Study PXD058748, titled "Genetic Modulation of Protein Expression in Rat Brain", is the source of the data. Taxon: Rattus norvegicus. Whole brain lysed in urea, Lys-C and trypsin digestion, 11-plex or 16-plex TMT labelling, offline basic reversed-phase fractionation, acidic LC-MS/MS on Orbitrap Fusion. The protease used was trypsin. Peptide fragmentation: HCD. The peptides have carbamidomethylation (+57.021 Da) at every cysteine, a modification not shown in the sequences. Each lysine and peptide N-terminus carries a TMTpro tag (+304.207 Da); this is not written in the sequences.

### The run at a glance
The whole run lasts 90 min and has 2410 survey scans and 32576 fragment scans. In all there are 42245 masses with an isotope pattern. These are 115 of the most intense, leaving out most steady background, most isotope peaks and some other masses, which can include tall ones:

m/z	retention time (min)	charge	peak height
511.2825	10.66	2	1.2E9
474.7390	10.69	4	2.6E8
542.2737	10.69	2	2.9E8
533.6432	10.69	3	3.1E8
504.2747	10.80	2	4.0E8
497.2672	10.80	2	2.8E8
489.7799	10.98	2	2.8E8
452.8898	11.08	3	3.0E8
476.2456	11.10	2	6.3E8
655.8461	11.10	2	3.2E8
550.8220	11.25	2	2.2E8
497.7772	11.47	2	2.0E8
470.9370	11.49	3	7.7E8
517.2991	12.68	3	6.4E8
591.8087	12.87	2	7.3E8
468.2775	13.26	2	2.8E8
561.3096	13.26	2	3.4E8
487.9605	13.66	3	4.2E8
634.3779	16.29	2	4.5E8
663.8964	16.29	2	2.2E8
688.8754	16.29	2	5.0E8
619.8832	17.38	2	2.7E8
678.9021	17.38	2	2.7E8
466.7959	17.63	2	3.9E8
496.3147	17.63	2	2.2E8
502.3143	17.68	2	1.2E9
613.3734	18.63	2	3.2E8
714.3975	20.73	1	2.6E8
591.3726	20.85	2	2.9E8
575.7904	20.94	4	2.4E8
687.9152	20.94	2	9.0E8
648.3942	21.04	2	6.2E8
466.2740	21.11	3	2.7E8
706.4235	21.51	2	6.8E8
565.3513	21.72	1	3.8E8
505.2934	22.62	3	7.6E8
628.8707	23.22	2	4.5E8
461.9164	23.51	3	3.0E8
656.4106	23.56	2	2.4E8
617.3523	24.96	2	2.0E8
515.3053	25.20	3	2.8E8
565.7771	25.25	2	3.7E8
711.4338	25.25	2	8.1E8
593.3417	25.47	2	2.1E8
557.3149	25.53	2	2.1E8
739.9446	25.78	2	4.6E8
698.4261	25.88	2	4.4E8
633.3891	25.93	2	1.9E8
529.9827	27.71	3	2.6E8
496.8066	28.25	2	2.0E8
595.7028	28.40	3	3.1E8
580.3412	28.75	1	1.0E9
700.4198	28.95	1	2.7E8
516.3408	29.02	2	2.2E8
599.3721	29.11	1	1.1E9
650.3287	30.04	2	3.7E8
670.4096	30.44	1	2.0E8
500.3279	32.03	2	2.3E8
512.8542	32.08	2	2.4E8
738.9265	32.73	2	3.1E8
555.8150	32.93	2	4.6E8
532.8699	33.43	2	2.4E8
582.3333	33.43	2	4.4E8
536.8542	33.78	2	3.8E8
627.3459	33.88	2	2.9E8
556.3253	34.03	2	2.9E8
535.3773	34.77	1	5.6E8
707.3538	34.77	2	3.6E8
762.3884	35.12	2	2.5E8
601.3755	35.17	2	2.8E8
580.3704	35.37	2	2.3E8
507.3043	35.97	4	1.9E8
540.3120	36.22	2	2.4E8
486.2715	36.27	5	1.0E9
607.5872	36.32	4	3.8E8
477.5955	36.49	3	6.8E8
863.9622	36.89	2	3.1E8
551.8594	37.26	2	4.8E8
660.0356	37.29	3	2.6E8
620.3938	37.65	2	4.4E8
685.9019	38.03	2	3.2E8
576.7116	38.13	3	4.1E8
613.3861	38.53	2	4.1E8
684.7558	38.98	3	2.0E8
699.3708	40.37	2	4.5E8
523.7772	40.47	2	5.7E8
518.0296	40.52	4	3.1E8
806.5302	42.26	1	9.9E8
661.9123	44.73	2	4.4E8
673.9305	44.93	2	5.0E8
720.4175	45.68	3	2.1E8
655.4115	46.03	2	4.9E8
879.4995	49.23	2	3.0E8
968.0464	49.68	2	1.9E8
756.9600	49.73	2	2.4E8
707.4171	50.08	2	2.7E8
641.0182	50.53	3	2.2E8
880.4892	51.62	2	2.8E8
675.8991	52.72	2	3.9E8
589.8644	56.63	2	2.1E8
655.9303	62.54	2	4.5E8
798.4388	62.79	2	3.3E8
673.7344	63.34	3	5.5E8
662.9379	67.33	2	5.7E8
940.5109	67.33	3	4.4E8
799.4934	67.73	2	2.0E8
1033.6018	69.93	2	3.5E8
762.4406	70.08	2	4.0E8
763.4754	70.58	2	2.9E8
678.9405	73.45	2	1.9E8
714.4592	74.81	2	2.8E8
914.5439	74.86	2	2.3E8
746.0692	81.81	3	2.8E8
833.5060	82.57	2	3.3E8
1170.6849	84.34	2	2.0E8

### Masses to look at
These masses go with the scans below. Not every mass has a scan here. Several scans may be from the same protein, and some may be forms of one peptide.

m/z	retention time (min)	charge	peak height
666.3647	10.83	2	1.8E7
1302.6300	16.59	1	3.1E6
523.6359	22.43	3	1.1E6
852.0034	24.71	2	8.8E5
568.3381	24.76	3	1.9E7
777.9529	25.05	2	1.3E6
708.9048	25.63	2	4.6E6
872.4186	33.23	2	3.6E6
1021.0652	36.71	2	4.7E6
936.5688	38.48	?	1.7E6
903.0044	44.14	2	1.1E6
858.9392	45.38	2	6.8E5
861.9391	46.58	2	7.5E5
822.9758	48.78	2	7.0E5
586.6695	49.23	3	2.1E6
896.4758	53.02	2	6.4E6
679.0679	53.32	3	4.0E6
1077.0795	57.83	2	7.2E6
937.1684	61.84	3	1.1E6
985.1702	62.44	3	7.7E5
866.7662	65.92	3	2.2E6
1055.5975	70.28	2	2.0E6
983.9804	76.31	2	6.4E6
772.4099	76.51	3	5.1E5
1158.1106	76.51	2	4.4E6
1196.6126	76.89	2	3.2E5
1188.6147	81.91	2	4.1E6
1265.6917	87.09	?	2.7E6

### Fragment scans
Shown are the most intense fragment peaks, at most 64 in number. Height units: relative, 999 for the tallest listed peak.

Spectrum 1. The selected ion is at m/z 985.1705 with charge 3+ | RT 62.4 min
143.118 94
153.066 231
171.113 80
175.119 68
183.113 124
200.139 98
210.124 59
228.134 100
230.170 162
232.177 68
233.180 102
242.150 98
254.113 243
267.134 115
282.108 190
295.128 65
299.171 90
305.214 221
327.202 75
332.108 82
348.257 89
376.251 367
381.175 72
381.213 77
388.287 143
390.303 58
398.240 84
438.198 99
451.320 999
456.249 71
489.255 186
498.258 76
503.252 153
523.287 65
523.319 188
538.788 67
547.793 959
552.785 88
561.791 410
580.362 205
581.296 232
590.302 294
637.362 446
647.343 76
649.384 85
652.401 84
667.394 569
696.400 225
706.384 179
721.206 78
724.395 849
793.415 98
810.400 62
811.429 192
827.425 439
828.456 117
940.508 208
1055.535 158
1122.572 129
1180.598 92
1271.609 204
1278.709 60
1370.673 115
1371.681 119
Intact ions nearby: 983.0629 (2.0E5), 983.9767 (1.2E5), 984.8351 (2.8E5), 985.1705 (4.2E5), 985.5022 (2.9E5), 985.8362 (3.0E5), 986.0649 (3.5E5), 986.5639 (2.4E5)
What each peak is: 143.118 internal-GI-CO | 171.113 internal-GI | 200.139 internal-QV-CO | 228.134 internal-QV | 242.150 internal-IQ | 299.171 internal-GIQ | 305.214 intact tag | 327.202 internal-QVV | 332.108 internal-SED | 348.257 a1 | 376.251 b1 | 398.240 internal-VGIQ | 451.320 y1 | 523.319 b2 | 580.362 y2 | 637.362 b3 | 649.384 y3-H2O | 667.394 y3 | 696.400 a4 | 706.384 b4-H2O | 724.395 b4 | 793.415 b5-H2O | 810.400 y4-NH3 | 811.429 b5 | 827.425 y4 | 940.508 y5 | 1055.535 y6 | 1122.572 b8-CH4SO | 1271.609 y8 | 1370.673 y9 | 1371.681 y9 iso1
Candidate: AFNSSM[Oxidation]EVGIQVVSEDLCSEK - 0.90
Protein: Acyl-coenzyme A thioesterase 11 (Acot11, F1LX28)

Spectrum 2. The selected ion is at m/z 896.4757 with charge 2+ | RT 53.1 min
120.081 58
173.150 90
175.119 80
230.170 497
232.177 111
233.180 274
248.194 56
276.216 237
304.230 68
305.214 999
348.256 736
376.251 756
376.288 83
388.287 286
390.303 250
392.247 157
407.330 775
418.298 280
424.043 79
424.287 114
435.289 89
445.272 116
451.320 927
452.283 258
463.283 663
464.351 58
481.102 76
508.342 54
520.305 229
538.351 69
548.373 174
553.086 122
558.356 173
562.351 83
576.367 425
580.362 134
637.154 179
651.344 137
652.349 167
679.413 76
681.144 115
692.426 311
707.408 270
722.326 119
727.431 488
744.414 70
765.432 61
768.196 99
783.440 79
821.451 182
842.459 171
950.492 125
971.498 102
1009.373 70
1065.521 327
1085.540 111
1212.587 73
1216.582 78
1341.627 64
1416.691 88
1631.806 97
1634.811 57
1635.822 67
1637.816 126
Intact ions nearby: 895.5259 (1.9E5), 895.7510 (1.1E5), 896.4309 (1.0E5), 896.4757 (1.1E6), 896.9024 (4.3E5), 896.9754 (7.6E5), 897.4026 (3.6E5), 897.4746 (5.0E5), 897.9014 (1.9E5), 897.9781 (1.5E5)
What each peak is: 120.081 F immonium | 305.214 intact tag | 348.256 a1 | 376.251 b1 | 435.289 a2 | 445.272 b2-H2O | 451.320 y1 | 463.283 b2 | 548.373 a3 | 558.356 b3-H2O | 562.351 y2-H2O | 576.367 b3 | 580.362 y2 | 679.413 a4 | 707.408 b4 | 727.431 y3 | 821.451 b5 | 842.459 y4 | 950.492 b6 | 971.498 y5 | 1065.521 b7 | 1085.540 y6 | 1212.587 b8 | 1216.582 y7 | 1341.627 b9 | 1416.691 y9
Candidate: ASLMNEDFEK - 0.99
Protein: Protein kinase C and casein kinase substrate in neurons 2 protein (Pacsin2, Q9QY17)

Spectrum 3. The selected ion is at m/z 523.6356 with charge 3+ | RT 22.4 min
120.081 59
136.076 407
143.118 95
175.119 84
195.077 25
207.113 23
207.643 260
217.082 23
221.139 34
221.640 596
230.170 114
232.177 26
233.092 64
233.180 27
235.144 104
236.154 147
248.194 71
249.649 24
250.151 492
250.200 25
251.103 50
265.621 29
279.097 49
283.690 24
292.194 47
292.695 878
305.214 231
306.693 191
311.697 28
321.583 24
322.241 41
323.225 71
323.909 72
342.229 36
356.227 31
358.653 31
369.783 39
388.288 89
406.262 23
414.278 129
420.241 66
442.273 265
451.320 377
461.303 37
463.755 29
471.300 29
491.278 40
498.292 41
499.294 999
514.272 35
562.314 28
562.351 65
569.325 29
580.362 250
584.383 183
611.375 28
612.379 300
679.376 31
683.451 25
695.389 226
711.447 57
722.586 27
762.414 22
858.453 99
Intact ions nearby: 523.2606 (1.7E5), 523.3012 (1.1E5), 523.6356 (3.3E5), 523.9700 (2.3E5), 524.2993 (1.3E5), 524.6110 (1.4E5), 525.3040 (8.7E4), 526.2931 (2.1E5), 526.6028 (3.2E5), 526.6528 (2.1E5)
What each peak is: 136.076 Y immonium | 221.640 b1(2+) | 250.151 b2(2+) | 251.103 internal-YD-CO | 279.097 internal-YD | 305.214 intact tag | 306.693 b3(2+) | 356.227 b4(2+) | 414.278 a1 | 442.273 b1 | 451.320 y1 | 471.300 a2 | 499.294 b2 | 562.351 y2-H2O | 580.362 y2 | 584.383 a3 | 612.379 b3 | 683.451 a4 | 695.389 y3 | 711.447 b4 | 858.453 y4
Candidate: HGIVYDEK - 0.99
Protein: Complement factor H-related 1 (Cfhr1, F7ESI5)

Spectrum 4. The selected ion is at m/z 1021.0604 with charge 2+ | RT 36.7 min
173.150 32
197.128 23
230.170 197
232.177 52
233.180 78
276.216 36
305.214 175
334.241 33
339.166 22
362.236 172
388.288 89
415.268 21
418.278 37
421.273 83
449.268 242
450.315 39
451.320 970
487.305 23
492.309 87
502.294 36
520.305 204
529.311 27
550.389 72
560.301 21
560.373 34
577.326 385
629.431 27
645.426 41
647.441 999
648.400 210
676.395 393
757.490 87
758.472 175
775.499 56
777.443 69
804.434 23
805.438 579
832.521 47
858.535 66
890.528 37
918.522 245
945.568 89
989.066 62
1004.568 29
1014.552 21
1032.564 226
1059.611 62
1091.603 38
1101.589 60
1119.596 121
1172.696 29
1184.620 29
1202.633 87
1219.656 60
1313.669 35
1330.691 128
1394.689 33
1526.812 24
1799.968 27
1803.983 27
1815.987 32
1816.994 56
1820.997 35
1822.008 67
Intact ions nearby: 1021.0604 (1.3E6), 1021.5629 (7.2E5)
What each peak is: 197.128 internal-PV | 305.214 intact tag | 334.241 a1 | 362.236 b1 | 421.273 a2 | 449.268 b2 | 451.320 y1 | 492.309 a3 | 502.294 b3-H2O | 520.305 b3 | 550.389 y2 | 577.326 b4 | 629.431 y3-H2O | 647.441 y3 | 648.400 a5 | 676.395 b5 | 757.490 y4-H2O | 758.472 y4-NH3 | 775.499 y4 | 777.443 a6 | 805.438 b6 | 858.535 y5-CH4SO | 890.528 a7 | 918.522 b7 | 945.568 y6-CH4SO | 989.066 precursor-CH4SO(2+) | 1004.568 a8 | 1014.552 b8-H2O | 1032.564 b8 | 1059.611 y7-CH4SO | 1091.603 a9 | 1101.589 b9-H2O | 1119.596 b9 | 1172.696 y8-CH4SO | 1202.633 b10-CH4SO | 1330.691 b11-CH4SO | 1394.689 b11 | 1526.812 b13-CH4SO
Candidate: GSAGVELNSM[Oxidation]QPVK - 0.90
Protein: Solute carrier family 2, facilitated glucose transporter member 3 (Slc2a3, Q07647)

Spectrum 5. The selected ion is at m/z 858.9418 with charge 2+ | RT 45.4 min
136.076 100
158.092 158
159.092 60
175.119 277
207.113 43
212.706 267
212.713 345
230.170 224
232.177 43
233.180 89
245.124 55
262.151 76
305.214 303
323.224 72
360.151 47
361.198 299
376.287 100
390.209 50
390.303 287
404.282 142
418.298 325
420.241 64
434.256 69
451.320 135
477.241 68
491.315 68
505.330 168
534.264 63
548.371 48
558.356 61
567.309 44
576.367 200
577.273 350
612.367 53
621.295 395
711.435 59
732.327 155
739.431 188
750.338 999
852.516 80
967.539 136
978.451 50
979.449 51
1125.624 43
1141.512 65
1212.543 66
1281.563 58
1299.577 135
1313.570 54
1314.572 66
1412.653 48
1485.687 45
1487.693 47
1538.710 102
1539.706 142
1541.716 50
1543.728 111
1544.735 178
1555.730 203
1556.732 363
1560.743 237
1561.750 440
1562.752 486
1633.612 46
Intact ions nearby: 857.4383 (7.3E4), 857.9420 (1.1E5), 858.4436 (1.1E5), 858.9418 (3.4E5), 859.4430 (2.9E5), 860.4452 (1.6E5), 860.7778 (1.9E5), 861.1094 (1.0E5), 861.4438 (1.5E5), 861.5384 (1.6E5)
What each peak is: 136.076 Y immonium | 158.092 y1-NH3 | 175.119 y1 | 245.124 y2-NH3 | 262.151 y2 | 305.214 intact tag | 360.151 internal-SGSQ | 390.209 y3 | 390.303 a1 | 418.298 b1 | 477.241 y4 | 505.330 b2 | 534.264 y5 | 548.371 a3 | 558.356 b3-H2O | 576.367 b3 | 621.295 y6 | 711.435 a4 | 732.327 y7-H2O | 739.431 b4 | 750.338 y7 | 852.516 b5 | 967.539 b6 | 978.451 y9 | 979.449 y9 iso1 | 1141.512 y10 | 1212.543 y11 | 1281.563 y12-H2O | 1299.577 y12
Candidate: LSAYLDESGSQSR - 0.99
Protein: Focadhesin (Focad, F1LU27)

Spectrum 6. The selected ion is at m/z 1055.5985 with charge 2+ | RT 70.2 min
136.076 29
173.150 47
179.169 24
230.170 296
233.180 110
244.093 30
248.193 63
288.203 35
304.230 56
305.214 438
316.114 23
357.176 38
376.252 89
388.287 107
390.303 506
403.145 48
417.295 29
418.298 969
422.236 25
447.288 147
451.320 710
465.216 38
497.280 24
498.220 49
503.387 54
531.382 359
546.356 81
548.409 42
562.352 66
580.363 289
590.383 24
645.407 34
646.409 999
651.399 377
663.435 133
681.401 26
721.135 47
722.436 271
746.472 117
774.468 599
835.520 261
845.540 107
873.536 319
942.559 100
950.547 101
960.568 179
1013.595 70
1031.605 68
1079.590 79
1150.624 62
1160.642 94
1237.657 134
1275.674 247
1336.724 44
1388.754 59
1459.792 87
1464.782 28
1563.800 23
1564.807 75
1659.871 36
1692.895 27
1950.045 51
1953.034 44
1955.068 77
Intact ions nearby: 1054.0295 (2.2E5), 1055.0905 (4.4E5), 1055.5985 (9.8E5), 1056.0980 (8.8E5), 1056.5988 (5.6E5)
What each peak is: 244.093 internal-DQ | 305.214 intact tag | 316.114 internal-AED | 357.176 internal-LDQ | 390.303 a1 | 403.145 internal-SAED | 418.298 b1 | 451.320 y1 | 503.387 a2 | 531.382 b2 | 562.352 y2-H2O | 580.363 y2 | 646.409 b3 | 651.399 y3 | 722.436 y4 | 746.472 a4 | 774.468 b4 | 835.520 y5 | 845.540 a5 | 873.536 b5 | 942.559 b6-H2O | 950.547 y6 | 960.568 b6 | 1013.595 b7-H2O | 1031.605 b7 | 1079.590 y7 | 1150.624 y8 | 1160.642 b8 | 1237.657 y9 | 1275.674 b9 | 1336.724 y10 | 1388.754 b10 | 1459.792 b11 | 1464.782 y11 | 1659.871 b13 | 1692.895 y13
Candidate: LLDQVSAEDLAAEK - 0.99
Protein: Biliverdin reductase A (Blvra, P46844)

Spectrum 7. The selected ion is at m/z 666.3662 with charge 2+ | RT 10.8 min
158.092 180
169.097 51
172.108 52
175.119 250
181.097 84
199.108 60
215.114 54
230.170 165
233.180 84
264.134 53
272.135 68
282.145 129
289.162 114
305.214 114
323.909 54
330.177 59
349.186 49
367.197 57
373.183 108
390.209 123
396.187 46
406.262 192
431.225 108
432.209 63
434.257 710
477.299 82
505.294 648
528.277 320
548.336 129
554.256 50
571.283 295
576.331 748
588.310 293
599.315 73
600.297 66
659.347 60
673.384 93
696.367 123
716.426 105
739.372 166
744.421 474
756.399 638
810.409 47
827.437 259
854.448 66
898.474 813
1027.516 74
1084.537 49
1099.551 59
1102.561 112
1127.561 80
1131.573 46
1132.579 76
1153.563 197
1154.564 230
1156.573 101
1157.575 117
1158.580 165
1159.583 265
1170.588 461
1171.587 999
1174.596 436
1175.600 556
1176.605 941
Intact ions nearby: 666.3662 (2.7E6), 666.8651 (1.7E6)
What each peak is: 158.092 y1-NH3 | 169.097 internal-AP | 175.119 y1 | 181.097 internal-PT-H2O | 199.108 internal-PT | 215.114 y2-NH3 | 272.135 y3-NH3 | 289.162 y3 | 305.214 intact tag | 330.177 y7(2+) | 367.197 internal-PAPT | 373.183 y4-NH3 | 390.209 y4 | 406.262 a1 | 434.257 b1 | 477.299 a2 | 505.294 b2 | 548.336 a3 | 571.283 y6-NH3 | 576.331 b3 | 588.310 y6 | 659.347 y7 | 673.384 b4 | 716.426 a5 | 739.372 y8-NH3 | 744.421 b5 | 756.399 y8 | 810.409 y9-NH3 | 827.437 y9 | 898.474 y10
Candidate: EAAPAPTTGGR - 0.99
Protein: Similar to human chromosome 1 open reading frame 52 (C2h1orf52, A0A8I6AL75)

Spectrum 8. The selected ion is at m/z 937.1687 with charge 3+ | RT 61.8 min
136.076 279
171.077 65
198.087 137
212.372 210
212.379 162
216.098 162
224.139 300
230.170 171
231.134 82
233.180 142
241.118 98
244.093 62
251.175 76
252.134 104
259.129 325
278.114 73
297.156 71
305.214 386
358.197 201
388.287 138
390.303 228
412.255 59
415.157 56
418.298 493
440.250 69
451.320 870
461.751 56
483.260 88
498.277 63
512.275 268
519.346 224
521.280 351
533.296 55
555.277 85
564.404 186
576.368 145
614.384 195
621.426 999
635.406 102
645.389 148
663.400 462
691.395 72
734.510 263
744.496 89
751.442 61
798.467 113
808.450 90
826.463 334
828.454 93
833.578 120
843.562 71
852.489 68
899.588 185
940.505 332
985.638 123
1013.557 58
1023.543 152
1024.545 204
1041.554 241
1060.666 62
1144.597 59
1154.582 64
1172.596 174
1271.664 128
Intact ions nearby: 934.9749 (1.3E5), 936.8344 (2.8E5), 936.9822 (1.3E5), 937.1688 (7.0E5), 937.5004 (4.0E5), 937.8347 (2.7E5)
What each peak is: 136.076 Y immonium | 198.087 internal-NT-H2O | 216.098 internal-NT | 244.093 internal-NE | 278.114 internal-YN | 305.214 intact tag | 390.303 a1 | 415.157 internal-GNNE | 418.298 b1 | 451.320 y1 | 519.346 b2 | 564.404 y2 | 576.368 b3 | 621.426 y3 | 635.406 a4 | 645.389 b4-H2O | 663.400 b4 | 734.510 y4 | 798.467 a5 | 808.450 b5-H2O | 826.463 b5 | 833.578 y5 | 940.505 b6 | 1013.557 a7 | 1023.543 b7-H2O | 1041.554 b7 | 1060.666 y8-CH4SO | 1144.597 a8 | 1154.582 b8-H2O | 1172.596 b8 | 1271.664 b9
Candidate: LTGSYNTMVGNNEGSM[Oxidation]VLGLK - 0.90
Protein: Sorting and assembly machinery component 50 homolog (Samm50, Q6AXV4)

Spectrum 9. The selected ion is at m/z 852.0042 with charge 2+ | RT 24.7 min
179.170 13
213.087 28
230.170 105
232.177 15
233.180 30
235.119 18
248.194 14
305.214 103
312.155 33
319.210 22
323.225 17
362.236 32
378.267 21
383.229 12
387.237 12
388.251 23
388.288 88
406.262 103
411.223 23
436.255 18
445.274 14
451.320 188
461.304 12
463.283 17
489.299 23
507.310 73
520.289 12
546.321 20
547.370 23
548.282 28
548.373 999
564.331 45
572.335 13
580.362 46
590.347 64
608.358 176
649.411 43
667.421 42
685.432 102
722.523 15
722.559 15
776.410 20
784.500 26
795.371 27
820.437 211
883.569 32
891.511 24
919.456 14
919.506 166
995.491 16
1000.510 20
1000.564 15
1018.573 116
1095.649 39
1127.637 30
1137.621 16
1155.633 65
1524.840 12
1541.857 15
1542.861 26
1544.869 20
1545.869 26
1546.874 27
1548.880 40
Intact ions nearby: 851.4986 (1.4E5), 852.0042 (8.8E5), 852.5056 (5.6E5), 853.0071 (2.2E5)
What each peak is: 213.087 internal-PD | 235.119 internal-HP | 305.214 intact tag | 312.155 internal-PDV | 378.267 a1 | 406.262 b1 | 411.223 internal-PDVV | 451.320 y1 | 489.299 b2-H2O | 507.310 b2 | 548.282 internal-PDVVH | 548.373 y2 | 580.362 a3 | 590.347 b3-H2O | 608.358 b3 | 667.421 y3-H2O | 685.432 y3 | 784.500 y4 | 820.437 b5 | 883.569 y5 | 891.511 a6 | 919.506 b6 | 1000.564 b7-H2O | 1018.573 b7 | 1095.649 y7 | 1127.637 a8 | 1137.621 b8-H2O | 1155.633 b8
Candidate: TTTPDVVHPK - 0.99
Protein: Oxidation resistance protein 1 (Oxr1, Q4V8B0)

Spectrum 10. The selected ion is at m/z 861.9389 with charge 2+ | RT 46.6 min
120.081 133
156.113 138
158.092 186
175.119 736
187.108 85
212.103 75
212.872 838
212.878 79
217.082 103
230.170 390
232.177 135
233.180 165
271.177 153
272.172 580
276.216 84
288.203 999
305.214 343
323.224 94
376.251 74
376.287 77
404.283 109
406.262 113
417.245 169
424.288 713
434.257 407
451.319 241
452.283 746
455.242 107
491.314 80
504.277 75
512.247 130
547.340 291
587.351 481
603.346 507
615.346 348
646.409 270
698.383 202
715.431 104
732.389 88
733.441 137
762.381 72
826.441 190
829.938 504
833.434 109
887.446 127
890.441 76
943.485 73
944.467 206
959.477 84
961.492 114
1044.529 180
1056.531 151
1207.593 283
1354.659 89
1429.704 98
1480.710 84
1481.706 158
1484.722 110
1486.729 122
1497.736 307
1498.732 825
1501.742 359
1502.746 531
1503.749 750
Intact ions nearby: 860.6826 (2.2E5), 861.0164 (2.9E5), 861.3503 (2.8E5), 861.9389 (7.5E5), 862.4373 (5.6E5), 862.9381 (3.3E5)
What each peak is: 120.081 F immonium | 158.092 y1-NH3 | 175.119 y1 | 271.177 y2-NH3 | 288.203 y2 | 305.214 intact tag | 417.245 y3 | 424.288 a1 | 452.283 b1 | 504.277 y4 | 587.351 a2 | 603.346 y5 | 615.346 b2 | 698.383 b3-CH4SO | 732.389 y6 | 762.381 b3 | 826.441 b4-CH4SO | 829.938 precursor-CH4SO(2+) | 833.434 y7 | 890.441 b4 | 943.485 y8-H2O | 944.467 y8-NH3 | 961.492 y8 | 1044.529 y9-CH4SO | 1056.531 b6-CH4SO | 1207.593 y10-CH4SO
Candidate: FYM[Oxidation]QTEVSELR - 0.99
Protein: Apoptosis-inducing factor 3 (Aifm3, D3ZF03)

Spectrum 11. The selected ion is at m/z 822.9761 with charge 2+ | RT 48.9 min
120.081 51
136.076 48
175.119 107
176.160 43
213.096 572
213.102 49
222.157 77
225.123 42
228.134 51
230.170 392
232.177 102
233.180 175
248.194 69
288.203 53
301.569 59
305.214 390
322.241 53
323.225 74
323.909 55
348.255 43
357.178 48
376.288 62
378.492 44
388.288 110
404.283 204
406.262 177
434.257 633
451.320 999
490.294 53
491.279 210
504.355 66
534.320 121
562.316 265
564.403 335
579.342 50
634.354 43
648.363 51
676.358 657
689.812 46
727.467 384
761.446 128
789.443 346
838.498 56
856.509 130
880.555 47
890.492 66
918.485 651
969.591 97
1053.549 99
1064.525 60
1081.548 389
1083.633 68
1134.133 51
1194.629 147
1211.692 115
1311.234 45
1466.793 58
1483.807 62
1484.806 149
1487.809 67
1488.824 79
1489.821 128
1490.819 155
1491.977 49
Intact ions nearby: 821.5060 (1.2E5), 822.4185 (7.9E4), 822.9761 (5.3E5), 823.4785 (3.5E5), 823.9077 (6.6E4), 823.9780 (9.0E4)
What each peak is: 136.076 Y immonium | 228.134 internal-NL | 305.214 intact tag | 357.178 internal-NLE | 406.262 a1 | 434.257 b1 | 451.320 y1 | 491.279 b2 | 534.320 a3 | 562.316 b3 | 564.403 y2 | 648.363 a4 | 676.358 b4 | 727.467 y3 | 761.446 a5 | 789.443 b5 | 838.498 y4-H2O | 856.509 y4 | 890.492 a6 | 918.485 b6 | 969.591 y5 | 1053.549 a7 | 1064.525 b7-NH3 | 1081.548 b7 | 1083.633 y6 | 1194.629 b8 | 1211.692 y8
Candidate: EGANLEYLK - 0.99
Protein: GRIP and coiled-coil domain-containing protein 1 (Gcc1, A6IEA5)

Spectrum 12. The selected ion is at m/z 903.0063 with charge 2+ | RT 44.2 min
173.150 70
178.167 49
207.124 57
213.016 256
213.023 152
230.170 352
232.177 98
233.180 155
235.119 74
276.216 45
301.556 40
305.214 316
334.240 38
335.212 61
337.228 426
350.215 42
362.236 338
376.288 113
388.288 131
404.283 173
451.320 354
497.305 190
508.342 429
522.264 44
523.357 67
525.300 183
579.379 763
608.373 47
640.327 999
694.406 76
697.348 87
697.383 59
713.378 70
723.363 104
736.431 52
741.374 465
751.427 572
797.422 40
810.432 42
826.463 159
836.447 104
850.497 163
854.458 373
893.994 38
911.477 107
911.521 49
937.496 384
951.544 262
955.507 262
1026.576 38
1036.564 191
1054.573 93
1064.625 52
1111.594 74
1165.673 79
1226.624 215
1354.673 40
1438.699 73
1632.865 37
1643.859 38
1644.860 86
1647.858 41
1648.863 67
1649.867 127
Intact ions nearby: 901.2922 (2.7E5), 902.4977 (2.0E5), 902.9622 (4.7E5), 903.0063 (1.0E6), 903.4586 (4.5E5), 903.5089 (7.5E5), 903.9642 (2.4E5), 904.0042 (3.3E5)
What each peak is: 305.214 intact tag | 334.240 a1 | 362.236 b1 | 451.320 y1 | 497.305 a2 | 508.342 y2 | 525.300 b2 | 579.379 y3 | 640.327 b3 | 694.406 y4 | 713.378 y11-H2O(2+) | 723.363 b4-H2O | 741.374 b4 | 751.427 y5 | 826.463 a5 | 836.447 b5-H2O | 850.497 y6 | 854.458 b5 | 893.994 precursor-H2O(2+) | 937.496 b6-H2O | 951.544 y7 | 955.507 b6 | 1026.576 a7 | 1036.564 b7-H2O | 1054.573 b7 | 1064.625 y8 | 1111.594 b8 | 1165.673 y9 | 1226.624 b9 | 1354.673 b11
Candidate: GYDTLTVGDAGK - 0.90
Protein: Multiple domain complement regulator 1 (Csmd1, Q45NC2)

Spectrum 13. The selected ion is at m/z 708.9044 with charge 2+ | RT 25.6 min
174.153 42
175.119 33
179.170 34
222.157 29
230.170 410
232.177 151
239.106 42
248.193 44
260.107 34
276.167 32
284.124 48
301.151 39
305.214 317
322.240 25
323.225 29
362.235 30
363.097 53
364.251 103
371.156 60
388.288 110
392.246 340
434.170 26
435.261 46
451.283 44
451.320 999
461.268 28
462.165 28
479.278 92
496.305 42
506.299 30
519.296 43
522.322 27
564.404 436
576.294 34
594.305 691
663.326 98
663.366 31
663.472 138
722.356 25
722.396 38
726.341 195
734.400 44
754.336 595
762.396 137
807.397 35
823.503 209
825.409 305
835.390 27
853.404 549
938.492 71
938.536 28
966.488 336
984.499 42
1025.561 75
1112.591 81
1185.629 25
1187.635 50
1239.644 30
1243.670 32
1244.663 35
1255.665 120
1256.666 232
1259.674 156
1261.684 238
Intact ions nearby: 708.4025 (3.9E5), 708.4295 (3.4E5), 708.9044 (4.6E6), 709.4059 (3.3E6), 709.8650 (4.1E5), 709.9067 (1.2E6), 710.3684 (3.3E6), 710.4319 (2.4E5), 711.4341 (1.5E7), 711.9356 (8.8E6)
What each peak is: 260.107 internal-CV | 305.214 intact tag | 363.097 internal-SDC | 364.251 a1 | 392.246 b1 | 451.283 a2 | 451.320 y1 | 461.268 b2-H2O | 462.165 internal-SDCV | 479.278 b2 | 564.404 y2 | 576.294 b3-H2O | 594.305 b3 | 663.472 y3 | 726.341 a4 | 754.336 b4 | 823.503 y4 | 825.409 a5 | 835.390 b5-H2O | 853.404 b5 | 938.492 a6 | 938.536 y5 | 966.488 b6 | 1025.561 y6
Candidate: SSDCVIK - 0.90
Protein: Zinc finger protein 330 (Zfp330, D3ZSN4)

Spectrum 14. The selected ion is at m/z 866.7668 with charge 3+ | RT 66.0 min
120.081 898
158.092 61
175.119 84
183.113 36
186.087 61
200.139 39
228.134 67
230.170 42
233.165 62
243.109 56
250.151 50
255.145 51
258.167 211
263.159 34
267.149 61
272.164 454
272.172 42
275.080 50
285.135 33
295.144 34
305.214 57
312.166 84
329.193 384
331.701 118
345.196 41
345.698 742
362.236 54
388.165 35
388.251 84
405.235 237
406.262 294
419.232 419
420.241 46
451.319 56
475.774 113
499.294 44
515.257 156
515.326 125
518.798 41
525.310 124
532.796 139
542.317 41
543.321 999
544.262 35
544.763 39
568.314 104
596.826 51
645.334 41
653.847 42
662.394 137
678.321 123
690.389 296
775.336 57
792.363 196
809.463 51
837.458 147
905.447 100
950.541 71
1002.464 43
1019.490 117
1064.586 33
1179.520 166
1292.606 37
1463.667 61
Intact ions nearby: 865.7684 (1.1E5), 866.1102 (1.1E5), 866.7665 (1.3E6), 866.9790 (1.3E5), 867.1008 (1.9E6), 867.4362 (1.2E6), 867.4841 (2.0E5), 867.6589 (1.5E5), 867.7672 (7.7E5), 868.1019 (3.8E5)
What each peak is: 120.081 F immonium | 158.092 y1-NH3 | 175.119 y1 | 186.087 internal-NA | 200.139 internal-LN-CO | 228.134 internal-LN | 243.109 internal-NAG | 255.145 y2-NH3 | 263.159 b2-H2O(2+) | 267.149 internal-FF-CO | 272.164 b2(2+) | 272.172 y2 | 275.080 internal-CN | 285.135 internal-HF | 295.144 internal-FF | 305.214 intact tag | 312.166 y3-NH3 | 329.193 y3 | 345.698 b3(2+) | 388.165 internal-NLC | 406.262 b1 | 419.232 b4(2+) | 475.774 b5(2+) | 515.257 y5 | 515.326 a2 | 525.310 b2-H2O | 532.796 b6(2+) | 543.321 b2 | 568.314 b7(2+) | 596.826 b8(2+) | 645.334 b9-NH3(2+) | 653.847 b9(2+) | 662.394 a3 | 678.321 y6 | 690.389 b3 | 775.336 y7-NH3 | 792.363 y7 | 809.463 a4 | 837.458 b4 | 905.447 y8 | 950.541 b5 | 1002.464 y9-NH3 | 1019.490 y9 | 1064.586 b6 | 1179.520 y10 | 1292.606 y11 | 1463.667 y13
Candidate: THFFLNAGNLCNLNYGEGPR - 0.99
Protein: Sorting and assembly machinery component 50 homolog (Samm50, Q6AXV4)

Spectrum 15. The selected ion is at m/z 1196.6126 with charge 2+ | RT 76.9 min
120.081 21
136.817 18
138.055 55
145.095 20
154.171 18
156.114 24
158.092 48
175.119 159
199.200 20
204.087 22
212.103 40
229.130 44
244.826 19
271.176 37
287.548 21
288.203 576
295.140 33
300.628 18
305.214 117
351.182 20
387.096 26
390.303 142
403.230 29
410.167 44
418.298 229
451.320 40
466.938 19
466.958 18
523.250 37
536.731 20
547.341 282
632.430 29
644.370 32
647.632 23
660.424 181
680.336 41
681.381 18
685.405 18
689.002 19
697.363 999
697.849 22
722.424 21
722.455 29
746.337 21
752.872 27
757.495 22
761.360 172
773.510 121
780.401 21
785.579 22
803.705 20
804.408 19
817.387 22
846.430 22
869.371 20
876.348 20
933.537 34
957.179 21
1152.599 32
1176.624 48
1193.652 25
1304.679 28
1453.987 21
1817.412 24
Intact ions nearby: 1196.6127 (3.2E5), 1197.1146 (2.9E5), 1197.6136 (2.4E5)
What each peak is: 158.092 y1-NH3 | 175.119 y1 | 212.103 internal-PN | 271.176 y2-NH3 | 288.203 y2 | 305.214 intact tag | 390.303 a1 | 403.230 y3 | 418.298 b1 | 547.341 b2 | 632.430 a3 | 660.424 b3 | 697.363 y6-CH4SO | 761.360 y6 | 773.510 b4 | 933.537 b5 | 1152.599 y10-CH4SO | 1176.624 b7 | 1304.679 b8
Candidate: IELLCQDQVLDPNM[Oxidation]DLR - 0.99
Protein: WD repeat-containing protein 48 (Wdr48, A6I3Y0)

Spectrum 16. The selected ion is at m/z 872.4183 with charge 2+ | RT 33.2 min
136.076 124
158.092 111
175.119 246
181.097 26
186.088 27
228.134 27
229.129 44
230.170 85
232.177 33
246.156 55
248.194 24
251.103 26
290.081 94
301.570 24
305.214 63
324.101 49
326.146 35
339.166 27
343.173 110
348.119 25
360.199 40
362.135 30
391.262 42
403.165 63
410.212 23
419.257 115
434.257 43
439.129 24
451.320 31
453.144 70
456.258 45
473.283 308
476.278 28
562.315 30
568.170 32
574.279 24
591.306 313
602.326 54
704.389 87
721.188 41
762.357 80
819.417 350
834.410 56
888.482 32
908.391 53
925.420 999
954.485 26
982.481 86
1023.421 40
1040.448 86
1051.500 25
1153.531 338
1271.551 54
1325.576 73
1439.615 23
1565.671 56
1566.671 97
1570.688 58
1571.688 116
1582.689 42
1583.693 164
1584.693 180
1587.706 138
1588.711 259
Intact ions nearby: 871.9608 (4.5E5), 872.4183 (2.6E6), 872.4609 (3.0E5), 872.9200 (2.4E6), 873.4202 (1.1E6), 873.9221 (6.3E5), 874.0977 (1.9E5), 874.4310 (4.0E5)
What each peak is: 136.076 Y immonium | 158.092 y1-NH3 | 175.119 y1 | 186.088 internal-NA | 228.134 internal-LN | 229.129 y2-NH3 | 246.156 y2 | 290.081 internal-CE | 305.214 intact tag | 324.101 internal-YC | 343.173 y3-NH3 | 360.199 y3 | 391.262 a1 | 403.165 internal-CEL | 419.257 b1 | 439.129 internal-DYC | 453.144 internal-YCE | 456.258 y4-NH3 | 473.283 y4 | 476.278 b2 | 568.170 internal-DYCE | 574.279 b3-NH3 | 591.306 b3 | 602.326 y5 | 704.389 b4 | 762.357 y6 | 819.417 b5 | 908.391 y7-NH3 | 925.420 y7 | 954.485 a6 | 982.481 b6 | 1023.421 y8-NH3 | 1040.448 y8 | 1153.531 y9 | 1271.551 b8 | 1325.576 y11
Candidate: NGDIDYCELNAR - 0.99
Protein: Neurexin-1 (Nrxn1, Q63372)

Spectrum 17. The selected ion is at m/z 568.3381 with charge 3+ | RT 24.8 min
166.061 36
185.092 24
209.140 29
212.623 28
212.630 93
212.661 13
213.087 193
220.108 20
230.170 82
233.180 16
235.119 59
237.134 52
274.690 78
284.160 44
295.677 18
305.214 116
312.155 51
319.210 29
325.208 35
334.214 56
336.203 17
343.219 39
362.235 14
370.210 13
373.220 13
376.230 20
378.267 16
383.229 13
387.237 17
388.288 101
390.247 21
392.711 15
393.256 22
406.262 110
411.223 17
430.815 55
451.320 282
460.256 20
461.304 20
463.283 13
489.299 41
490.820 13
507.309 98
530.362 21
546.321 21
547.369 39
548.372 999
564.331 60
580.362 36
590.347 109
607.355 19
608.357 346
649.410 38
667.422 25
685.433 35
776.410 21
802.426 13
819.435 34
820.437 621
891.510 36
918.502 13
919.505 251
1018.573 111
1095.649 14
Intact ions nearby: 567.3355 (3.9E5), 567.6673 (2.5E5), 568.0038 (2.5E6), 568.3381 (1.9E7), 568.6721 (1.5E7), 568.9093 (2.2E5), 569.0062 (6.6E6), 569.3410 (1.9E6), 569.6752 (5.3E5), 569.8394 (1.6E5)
Same neutral mass as scan 9, in a different charge state and at about the same time. Shared peaks include scan 9's b3, b5, b6, b7, y1, y2, y3 and y7.
What each peak is: 185.092 internal-PD-CO | 209.140 internal-VH-CO | 213.087 internal-PD | 235.119 internal-HP | 237.134 internal-VH | 274.690 y2(2+) | 305.214 intact tag | 312.155 internal-PDV | 336.203 internal-VVH | 343.219 y3(2+) | 378.267 a1 | 406.262 b1 | 411.223 internal-PDVV | 451.320 y1 | 489.299 b2-H2O | 507.309 b2 | 530.362 y2-H2O | 548.372 y2 | 580.362 a3 | 590.347 b3-H2O | 608.357 b3 | 667.422 y3-H2O | 685.433 y3 | 802.426 b5-H2O | 820.437 b5 | 891.510 a6 | 919.505 b6 | 1018.573 b7 | 1095.649 y7
Candidate: TTTPDVVHPK - 0.99
Protein: Oxidation resistance protein 1 (Oxr1, Q4V8B0)

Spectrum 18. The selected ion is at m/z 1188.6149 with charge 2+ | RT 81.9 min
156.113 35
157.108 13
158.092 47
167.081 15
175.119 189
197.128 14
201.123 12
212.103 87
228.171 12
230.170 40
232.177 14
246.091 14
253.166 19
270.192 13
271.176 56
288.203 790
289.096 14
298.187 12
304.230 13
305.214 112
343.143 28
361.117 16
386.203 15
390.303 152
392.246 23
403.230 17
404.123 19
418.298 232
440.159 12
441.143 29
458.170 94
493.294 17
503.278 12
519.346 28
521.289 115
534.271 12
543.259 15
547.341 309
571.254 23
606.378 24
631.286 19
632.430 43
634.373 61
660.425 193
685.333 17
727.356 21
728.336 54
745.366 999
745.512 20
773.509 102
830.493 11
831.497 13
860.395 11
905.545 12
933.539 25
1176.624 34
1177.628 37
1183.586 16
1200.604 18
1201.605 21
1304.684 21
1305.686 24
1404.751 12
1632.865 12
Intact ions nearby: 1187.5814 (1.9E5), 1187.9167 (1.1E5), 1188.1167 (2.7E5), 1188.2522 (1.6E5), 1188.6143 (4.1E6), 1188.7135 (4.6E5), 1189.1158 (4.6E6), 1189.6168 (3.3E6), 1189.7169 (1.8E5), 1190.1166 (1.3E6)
Against scan 15, the neutral mass is about 16.00 Da lighter. The peaks in common include scan 15's b3, b4, b5, b7, b8, y1, y2 and y3. Shifted by that mass: scan 15's y6 to 745.366.
What each peak is: 157.108 y1-H2O | 158.092 y1-NH3 | 175.119 y1 | 212.103 internal-PN | 246.091 internal-NM | 270.192 y2-H2O | 271.176 y2-NH3 | 288.203 y2 | 289.096 internal-CQ | 305.214 intact tag | 343.143 internal-PNM | 361.117 internal-NMD | 386.203 y3-NH3 | 390.303 a1 | 403.230 y3 | 404.123 internal-CQD | 418.298 b1 | 458.170 internal-DPNM | 519.346 a2 | 534.271 y4 | 547.341 b2 | 571.254 internal-PNMDL | 631.286 y5-NH3 | 632.430 a3 | 660.425 b3 | 727.356 y6-H2O | 728.336 y6-NH3 | 745.366 y6 | 745.512 a4 | 773.509 b4 | 860.395 y7 | 905.545 a5 | 933.539 b5 | 1176.624 b7 | 1177.628 b7 iso1 | 1183.586 y10-NH3 | 1200.604 y10 | 1201.605 y10 iso1 | 1304.684 b8 | 1305.686 b8 iso1
Candidate: IELLCQDQVLDPNMDLR - 0.99
Protein: WD repeat-containing protein 48 (Wdr48, A6I3Y0)

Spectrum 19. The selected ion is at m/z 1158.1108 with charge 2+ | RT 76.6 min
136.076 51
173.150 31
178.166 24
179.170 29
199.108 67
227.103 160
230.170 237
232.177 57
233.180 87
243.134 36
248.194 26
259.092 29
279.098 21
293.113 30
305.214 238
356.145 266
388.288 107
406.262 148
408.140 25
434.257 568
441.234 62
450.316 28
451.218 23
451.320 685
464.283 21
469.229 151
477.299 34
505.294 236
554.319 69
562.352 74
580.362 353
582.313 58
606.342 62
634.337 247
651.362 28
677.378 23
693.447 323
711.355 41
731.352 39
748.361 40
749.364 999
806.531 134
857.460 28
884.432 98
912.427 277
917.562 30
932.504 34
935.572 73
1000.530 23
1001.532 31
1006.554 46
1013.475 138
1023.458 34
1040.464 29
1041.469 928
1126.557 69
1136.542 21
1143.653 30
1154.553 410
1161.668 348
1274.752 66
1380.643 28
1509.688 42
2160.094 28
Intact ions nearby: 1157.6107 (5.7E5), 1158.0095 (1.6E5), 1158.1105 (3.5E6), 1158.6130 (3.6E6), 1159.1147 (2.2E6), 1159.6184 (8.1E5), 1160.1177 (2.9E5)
What each peak is: 136.076 Y immonium | 199.108 internal-PE-CO | 227.103 internal-PE | 243.134 internal-EL | 259.092 internal-EE | 279.098 internal-DY | 293.113 internal-YE | 305.214 intact tag | 356.145 internal-PEE | 406.262 a1 | 408.140 internal-EDY | 434.257 b1 | 451.320 y1 | 469.229 internal-ELPE | 477.299 a2 | 505.294 b2 | 562.352 y2-H2O | 580.362 y2 | 582.313 internal-PEEIL | 606.342 a3 | 634.337 b3 | 693.447 y3 | 711.355 internal-PEEILE | 731.352 b4-H2O | 749.364 b4 | 806.531 y4 | 884.432 a5 | 912.427 b5 | 917.562 y5-H2O | 935.572 y5 | 1013.475 a6 | 1023.458 b6-H2O | 1041.469 b6 | 1126.557 a7 | 1136.542 b7-H2O | 1143.653 y7-H2O | 1154.553 b7 | 1161.668 y7 | 1274.752 y8 | 1380.643 b9 | 1509.688 b10
Candidate: EAEDYELPEEILEK - 0.99
Protein: Disks large-associated protein 3 (Dlgap3, P97838)

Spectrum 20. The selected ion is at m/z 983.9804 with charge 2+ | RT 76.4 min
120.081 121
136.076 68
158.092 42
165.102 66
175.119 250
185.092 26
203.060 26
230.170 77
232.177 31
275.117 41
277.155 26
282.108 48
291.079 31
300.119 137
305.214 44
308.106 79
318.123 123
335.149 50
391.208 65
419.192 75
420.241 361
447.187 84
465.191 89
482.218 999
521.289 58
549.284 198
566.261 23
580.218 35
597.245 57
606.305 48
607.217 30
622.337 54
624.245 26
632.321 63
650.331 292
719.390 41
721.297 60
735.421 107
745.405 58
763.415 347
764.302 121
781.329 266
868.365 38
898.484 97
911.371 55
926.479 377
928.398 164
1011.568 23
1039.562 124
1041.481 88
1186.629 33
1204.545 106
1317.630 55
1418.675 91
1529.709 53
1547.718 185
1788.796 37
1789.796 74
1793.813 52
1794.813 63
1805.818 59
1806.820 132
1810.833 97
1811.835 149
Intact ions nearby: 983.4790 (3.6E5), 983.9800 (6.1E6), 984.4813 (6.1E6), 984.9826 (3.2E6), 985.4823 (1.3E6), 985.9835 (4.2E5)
What each peak is: 120.081 F immonium | 136.076 Y immonium | 158.092 y1-NH3 | 175.119 y1 | 185.092 internal-PS | 277.155 internal-LY | 282.108 internal-PSD-H2O | 300.119 internal-PSD | 305.214 intact tag | 308.106 internal-FC | 318.123 y2-NH3 | 335.149 y2 | 420.241 b1 | 447.187 internal-FPSD | 465.191 y3-NH3 | 482.218 y3 | 521.289 a2 | 549.284 b2 | 580.218 y4-NH3 | 597.245 y4 | 607.217 internal-PSDFC | 622.337 a3 | 632.321 b3-H2O | 650.331 b3 | 735.421 a4 | 745.405 b4-H2O | 763.415 b4 | 764.302 y6-NH3 | 781.329 y6 | 898.484 a5 | 911.371 y7-NH3 | 926.479 b5 | 928.398 y7 | 1011.568 a6 | 1039.562 b6 | 1041.481 y8 | 1186.629 b7 | 1204.545 y9 | 1317.630 y10 | 1418.675 y11 | 1529.709 y12-H2O | 1547.718 y12
Candidate: DETLYIFPSDFCR - 0.99
Protein: Lysosome membrane protein 2 (Scarb2, P27615)

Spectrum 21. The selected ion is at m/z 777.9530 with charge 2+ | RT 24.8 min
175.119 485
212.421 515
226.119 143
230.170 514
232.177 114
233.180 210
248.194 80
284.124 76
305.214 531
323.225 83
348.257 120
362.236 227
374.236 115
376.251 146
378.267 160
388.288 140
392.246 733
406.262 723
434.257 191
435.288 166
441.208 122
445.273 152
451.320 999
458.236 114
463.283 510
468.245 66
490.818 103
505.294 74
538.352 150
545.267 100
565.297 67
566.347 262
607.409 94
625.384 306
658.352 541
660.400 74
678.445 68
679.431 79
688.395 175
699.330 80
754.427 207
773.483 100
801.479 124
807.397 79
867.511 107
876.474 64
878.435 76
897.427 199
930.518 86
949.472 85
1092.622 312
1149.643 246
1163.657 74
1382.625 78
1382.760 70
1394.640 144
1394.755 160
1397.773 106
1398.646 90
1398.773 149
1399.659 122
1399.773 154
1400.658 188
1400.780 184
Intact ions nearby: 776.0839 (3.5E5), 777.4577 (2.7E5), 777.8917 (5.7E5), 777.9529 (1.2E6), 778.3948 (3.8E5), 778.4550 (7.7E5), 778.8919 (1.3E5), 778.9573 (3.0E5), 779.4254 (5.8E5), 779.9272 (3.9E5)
What each peak is: 305.214 intact tag | 392.246 b1 | 434.257 y5(2+) | 435.288 a2 | 445.273 b2-H2O | 451.320 y1 | 463.283 b2 | 468.245 internal-PQIE | 538.352 y2 | 625.384 y3 | 660.400 a4 | 688.395 b4 | 754.427 y4 | 773.483 a5 | 801.479 b5 | 867.511 y5 | 930.518 b6 | 1092.622 y7 | 1163.657 y8
Candidate: SAPQIESSK - 0.99
Protein: WAS/WASL-interacting protein family member 3 (Wipf3, Q9Z0G8)
Likely interfering peptide: AENYDISPADR (2+, m/z 777.89): 175.119 y1 | 458.236 y4 | 505.294 b2 | 545.267 y5 | 658.352 y6 | 897.427 b5

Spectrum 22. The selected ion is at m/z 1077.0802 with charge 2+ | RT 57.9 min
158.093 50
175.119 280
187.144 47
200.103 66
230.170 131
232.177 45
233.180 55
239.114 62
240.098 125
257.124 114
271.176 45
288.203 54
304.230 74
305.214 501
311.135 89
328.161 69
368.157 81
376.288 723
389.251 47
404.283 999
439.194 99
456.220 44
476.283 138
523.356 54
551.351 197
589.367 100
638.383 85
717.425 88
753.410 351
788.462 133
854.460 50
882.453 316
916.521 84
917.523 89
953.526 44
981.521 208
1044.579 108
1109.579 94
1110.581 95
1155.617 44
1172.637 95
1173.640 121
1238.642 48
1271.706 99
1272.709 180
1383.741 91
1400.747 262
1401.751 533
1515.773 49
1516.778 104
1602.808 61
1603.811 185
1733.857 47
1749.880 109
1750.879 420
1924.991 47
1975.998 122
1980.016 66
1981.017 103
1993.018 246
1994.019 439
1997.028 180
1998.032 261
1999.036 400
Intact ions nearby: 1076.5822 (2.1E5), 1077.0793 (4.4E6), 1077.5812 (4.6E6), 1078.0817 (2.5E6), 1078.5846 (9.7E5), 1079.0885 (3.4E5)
What each peak is: 158.093 y1-NH3 | 175.119 y1 | 200.103 internal-QA | 257.124 internal-QQ | 271.176 y2-NH3 | 288.203 y2 | 305.214 intact tag | 328.161 internal-QQA | 376.288 a1 | 389.251 y3 | 404.283 b1 | 456.220 internal-QQQA | 476.283 y4 | 523.356 a2 | 551.351 b2 | 589.367 y5 | 638.383 b3 | 717.425 y6 | 753.410 b4 | 788.462 y7 | 854.460 a5 | 882.453 b5 | 916.521 y8 | 917.523 y8 iso1 | 953.526 a6 | 981.521 b6 | 1044.579 y9 | 1109.579 b7 | 1110.581 b7 iso1 | 1155.617 y10-NH3 | 1172.637 y10 | 1173.640 y10 iso1 | 1271.706 y11 | 1400.747 y12 | 1515.773 y13 | 1602.808 y14 | 1749.880 y15
Candidate: VFSDEVQQQAQLSTIR - 0.99
Protein: Eukaryotic translation initiation factor 3 subunit L (Eif3l, A0A8I5ZLD0)

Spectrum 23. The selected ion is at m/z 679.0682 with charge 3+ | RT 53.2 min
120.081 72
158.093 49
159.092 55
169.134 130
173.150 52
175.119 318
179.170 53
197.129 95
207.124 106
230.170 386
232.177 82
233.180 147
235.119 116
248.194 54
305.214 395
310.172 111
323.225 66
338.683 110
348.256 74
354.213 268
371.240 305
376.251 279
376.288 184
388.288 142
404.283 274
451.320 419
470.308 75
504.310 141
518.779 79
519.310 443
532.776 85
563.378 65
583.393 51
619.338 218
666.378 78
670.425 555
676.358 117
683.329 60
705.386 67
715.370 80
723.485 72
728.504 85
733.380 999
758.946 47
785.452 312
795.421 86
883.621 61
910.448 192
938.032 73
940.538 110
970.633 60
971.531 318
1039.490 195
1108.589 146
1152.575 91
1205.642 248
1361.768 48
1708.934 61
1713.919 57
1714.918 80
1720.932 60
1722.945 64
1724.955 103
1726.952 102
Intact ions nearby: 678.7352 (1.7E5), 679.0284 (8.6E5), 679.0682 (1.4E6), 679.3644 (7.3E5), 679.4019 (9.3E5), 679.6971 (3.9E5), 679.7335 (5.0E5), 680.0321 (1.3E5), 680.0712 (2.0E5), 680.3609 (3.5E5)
What each peak is: 120.081 F immonium | 305.214 intact tag | 376.288 a1 | 404.283 b1 | 451.320 y1 | 519.310 b2 | 563.378 y4(2+) | 666.378 b3 | 758.946 y7(2+) | 795.421 b4 | 883.621 y2 | 910.448 b5 | 1039.490 b6 | 1152.575 b7
Candidate: VDFEDEIKK - 0.99
Protein: WD repeat-containing protein 48 (Wdr48, A6I3Y0)
Likely interfering peptide: AQDGGPPHWDSLVPVR (3+, m/z 679.03): 175.119 y1 | 371.240 y3 | 470.308 y4 | 504.310 b2 | 583.393 y5 | 619.338 b3 | 670.425 y6 | 676.358 b4 | 733.380 b5 | 785.452 y7 | 971.531 y8 | 1108.589 y9 | 1205.642 y10

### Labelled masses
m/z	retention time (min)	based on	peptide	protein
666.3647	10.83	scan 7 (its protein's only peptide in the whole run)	EAAPAPTTGGR	C2h1orf52 (rests on one peptide)
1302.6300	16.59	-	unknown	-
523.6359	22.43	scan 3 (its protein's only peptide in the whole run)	HGIVYDEK	Cfhr1 (rests on one peptide)
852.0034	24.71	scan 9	TTTPDVVHPK	Oxr1
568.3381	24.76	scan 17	TTTPDVVHPK	Oxr1
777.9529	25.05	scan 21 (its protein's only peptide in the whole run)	SAPQIESSK	Wipf3 (rests on one peptide)
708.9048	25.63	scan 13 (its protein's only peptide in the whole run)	SSDCVIK	Zfp330 (rests on one peptide)
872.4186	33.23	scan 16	NGDIDYCELNAR	Nrxn1
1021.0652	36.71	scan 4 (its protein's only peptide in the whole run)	GSAGVELNSM[Oxidation]QPVK	Slc2a3 (rests on one peptide)
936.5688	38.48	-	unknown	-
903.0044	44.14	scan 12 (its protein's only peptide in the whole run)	GYDTLTVGDAGK	Csmd1 (rests on one peptide)
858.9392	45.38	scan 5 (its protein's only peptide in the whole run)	LSAYLDESGSQSR	Focad (rests on one peptide)
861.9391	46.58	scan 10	FYM[Oxidation]QTEVSELR	Aifm3
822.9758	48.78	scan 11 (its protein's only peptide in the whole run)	EGANLEYLK	Gcc1 (rests on one peptide)
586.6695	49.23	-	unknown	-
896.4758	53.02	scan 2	ASLMNEDFEK	Pacsin2
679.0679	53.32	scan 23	VDFEDEIKK	Wdr48
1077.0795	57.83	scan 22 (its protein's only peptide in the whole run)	VFSDEVQQQAQLSTIR	Eif3l (rests on one peptide)
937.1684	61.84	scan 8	LTGSYNTMVGNNEGSM[Oxidation]VLGLK	Samm50
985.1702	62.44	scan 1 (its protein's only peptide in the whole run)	AFNSSM[Oxidation]EVGIQVVSEDLCSEK	Acot11 (rests on one peptide)
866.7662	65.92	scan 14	THFFLNAGNLCNLNYGEGPR	Samm50
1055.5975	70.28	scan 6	LLDQVSAEDLAAEK	Blvra
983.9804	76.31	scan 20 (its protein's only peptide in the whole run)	DETLYIFPSDFCR	Scarb2 (rests on one peptide)
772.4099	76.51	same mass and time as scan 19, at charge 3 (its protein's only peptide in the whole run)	EAEDYELPEEILEK	Dlgap3 (rests on one peptide)
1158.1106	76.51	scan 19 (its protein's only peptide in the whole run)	EAEDYELPEEILEK	Dlgap3 (rests on one peptide)
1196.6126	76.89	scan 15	IELLCQDQVLDPNM[Oxidation]DLR	Wdr48
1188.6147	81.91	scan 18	IELLCQDQVLDPNMDLR	Wdr48
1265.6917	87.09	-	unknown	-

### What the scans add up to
- Scans 8 and 14: 2 peptides of Sorting and assembly machinery component 50 homolog (Samm50, Q6AXV4). These scans cover residues 128-148 and 393-412 of its 469 residues.
- Scans 15, 18 and 23: 2 peptides of WD repeat-containing protein 48 (Wdr48, A6I3Y0). These scans cover residues 401-409 and 638-654 of its 712 residues.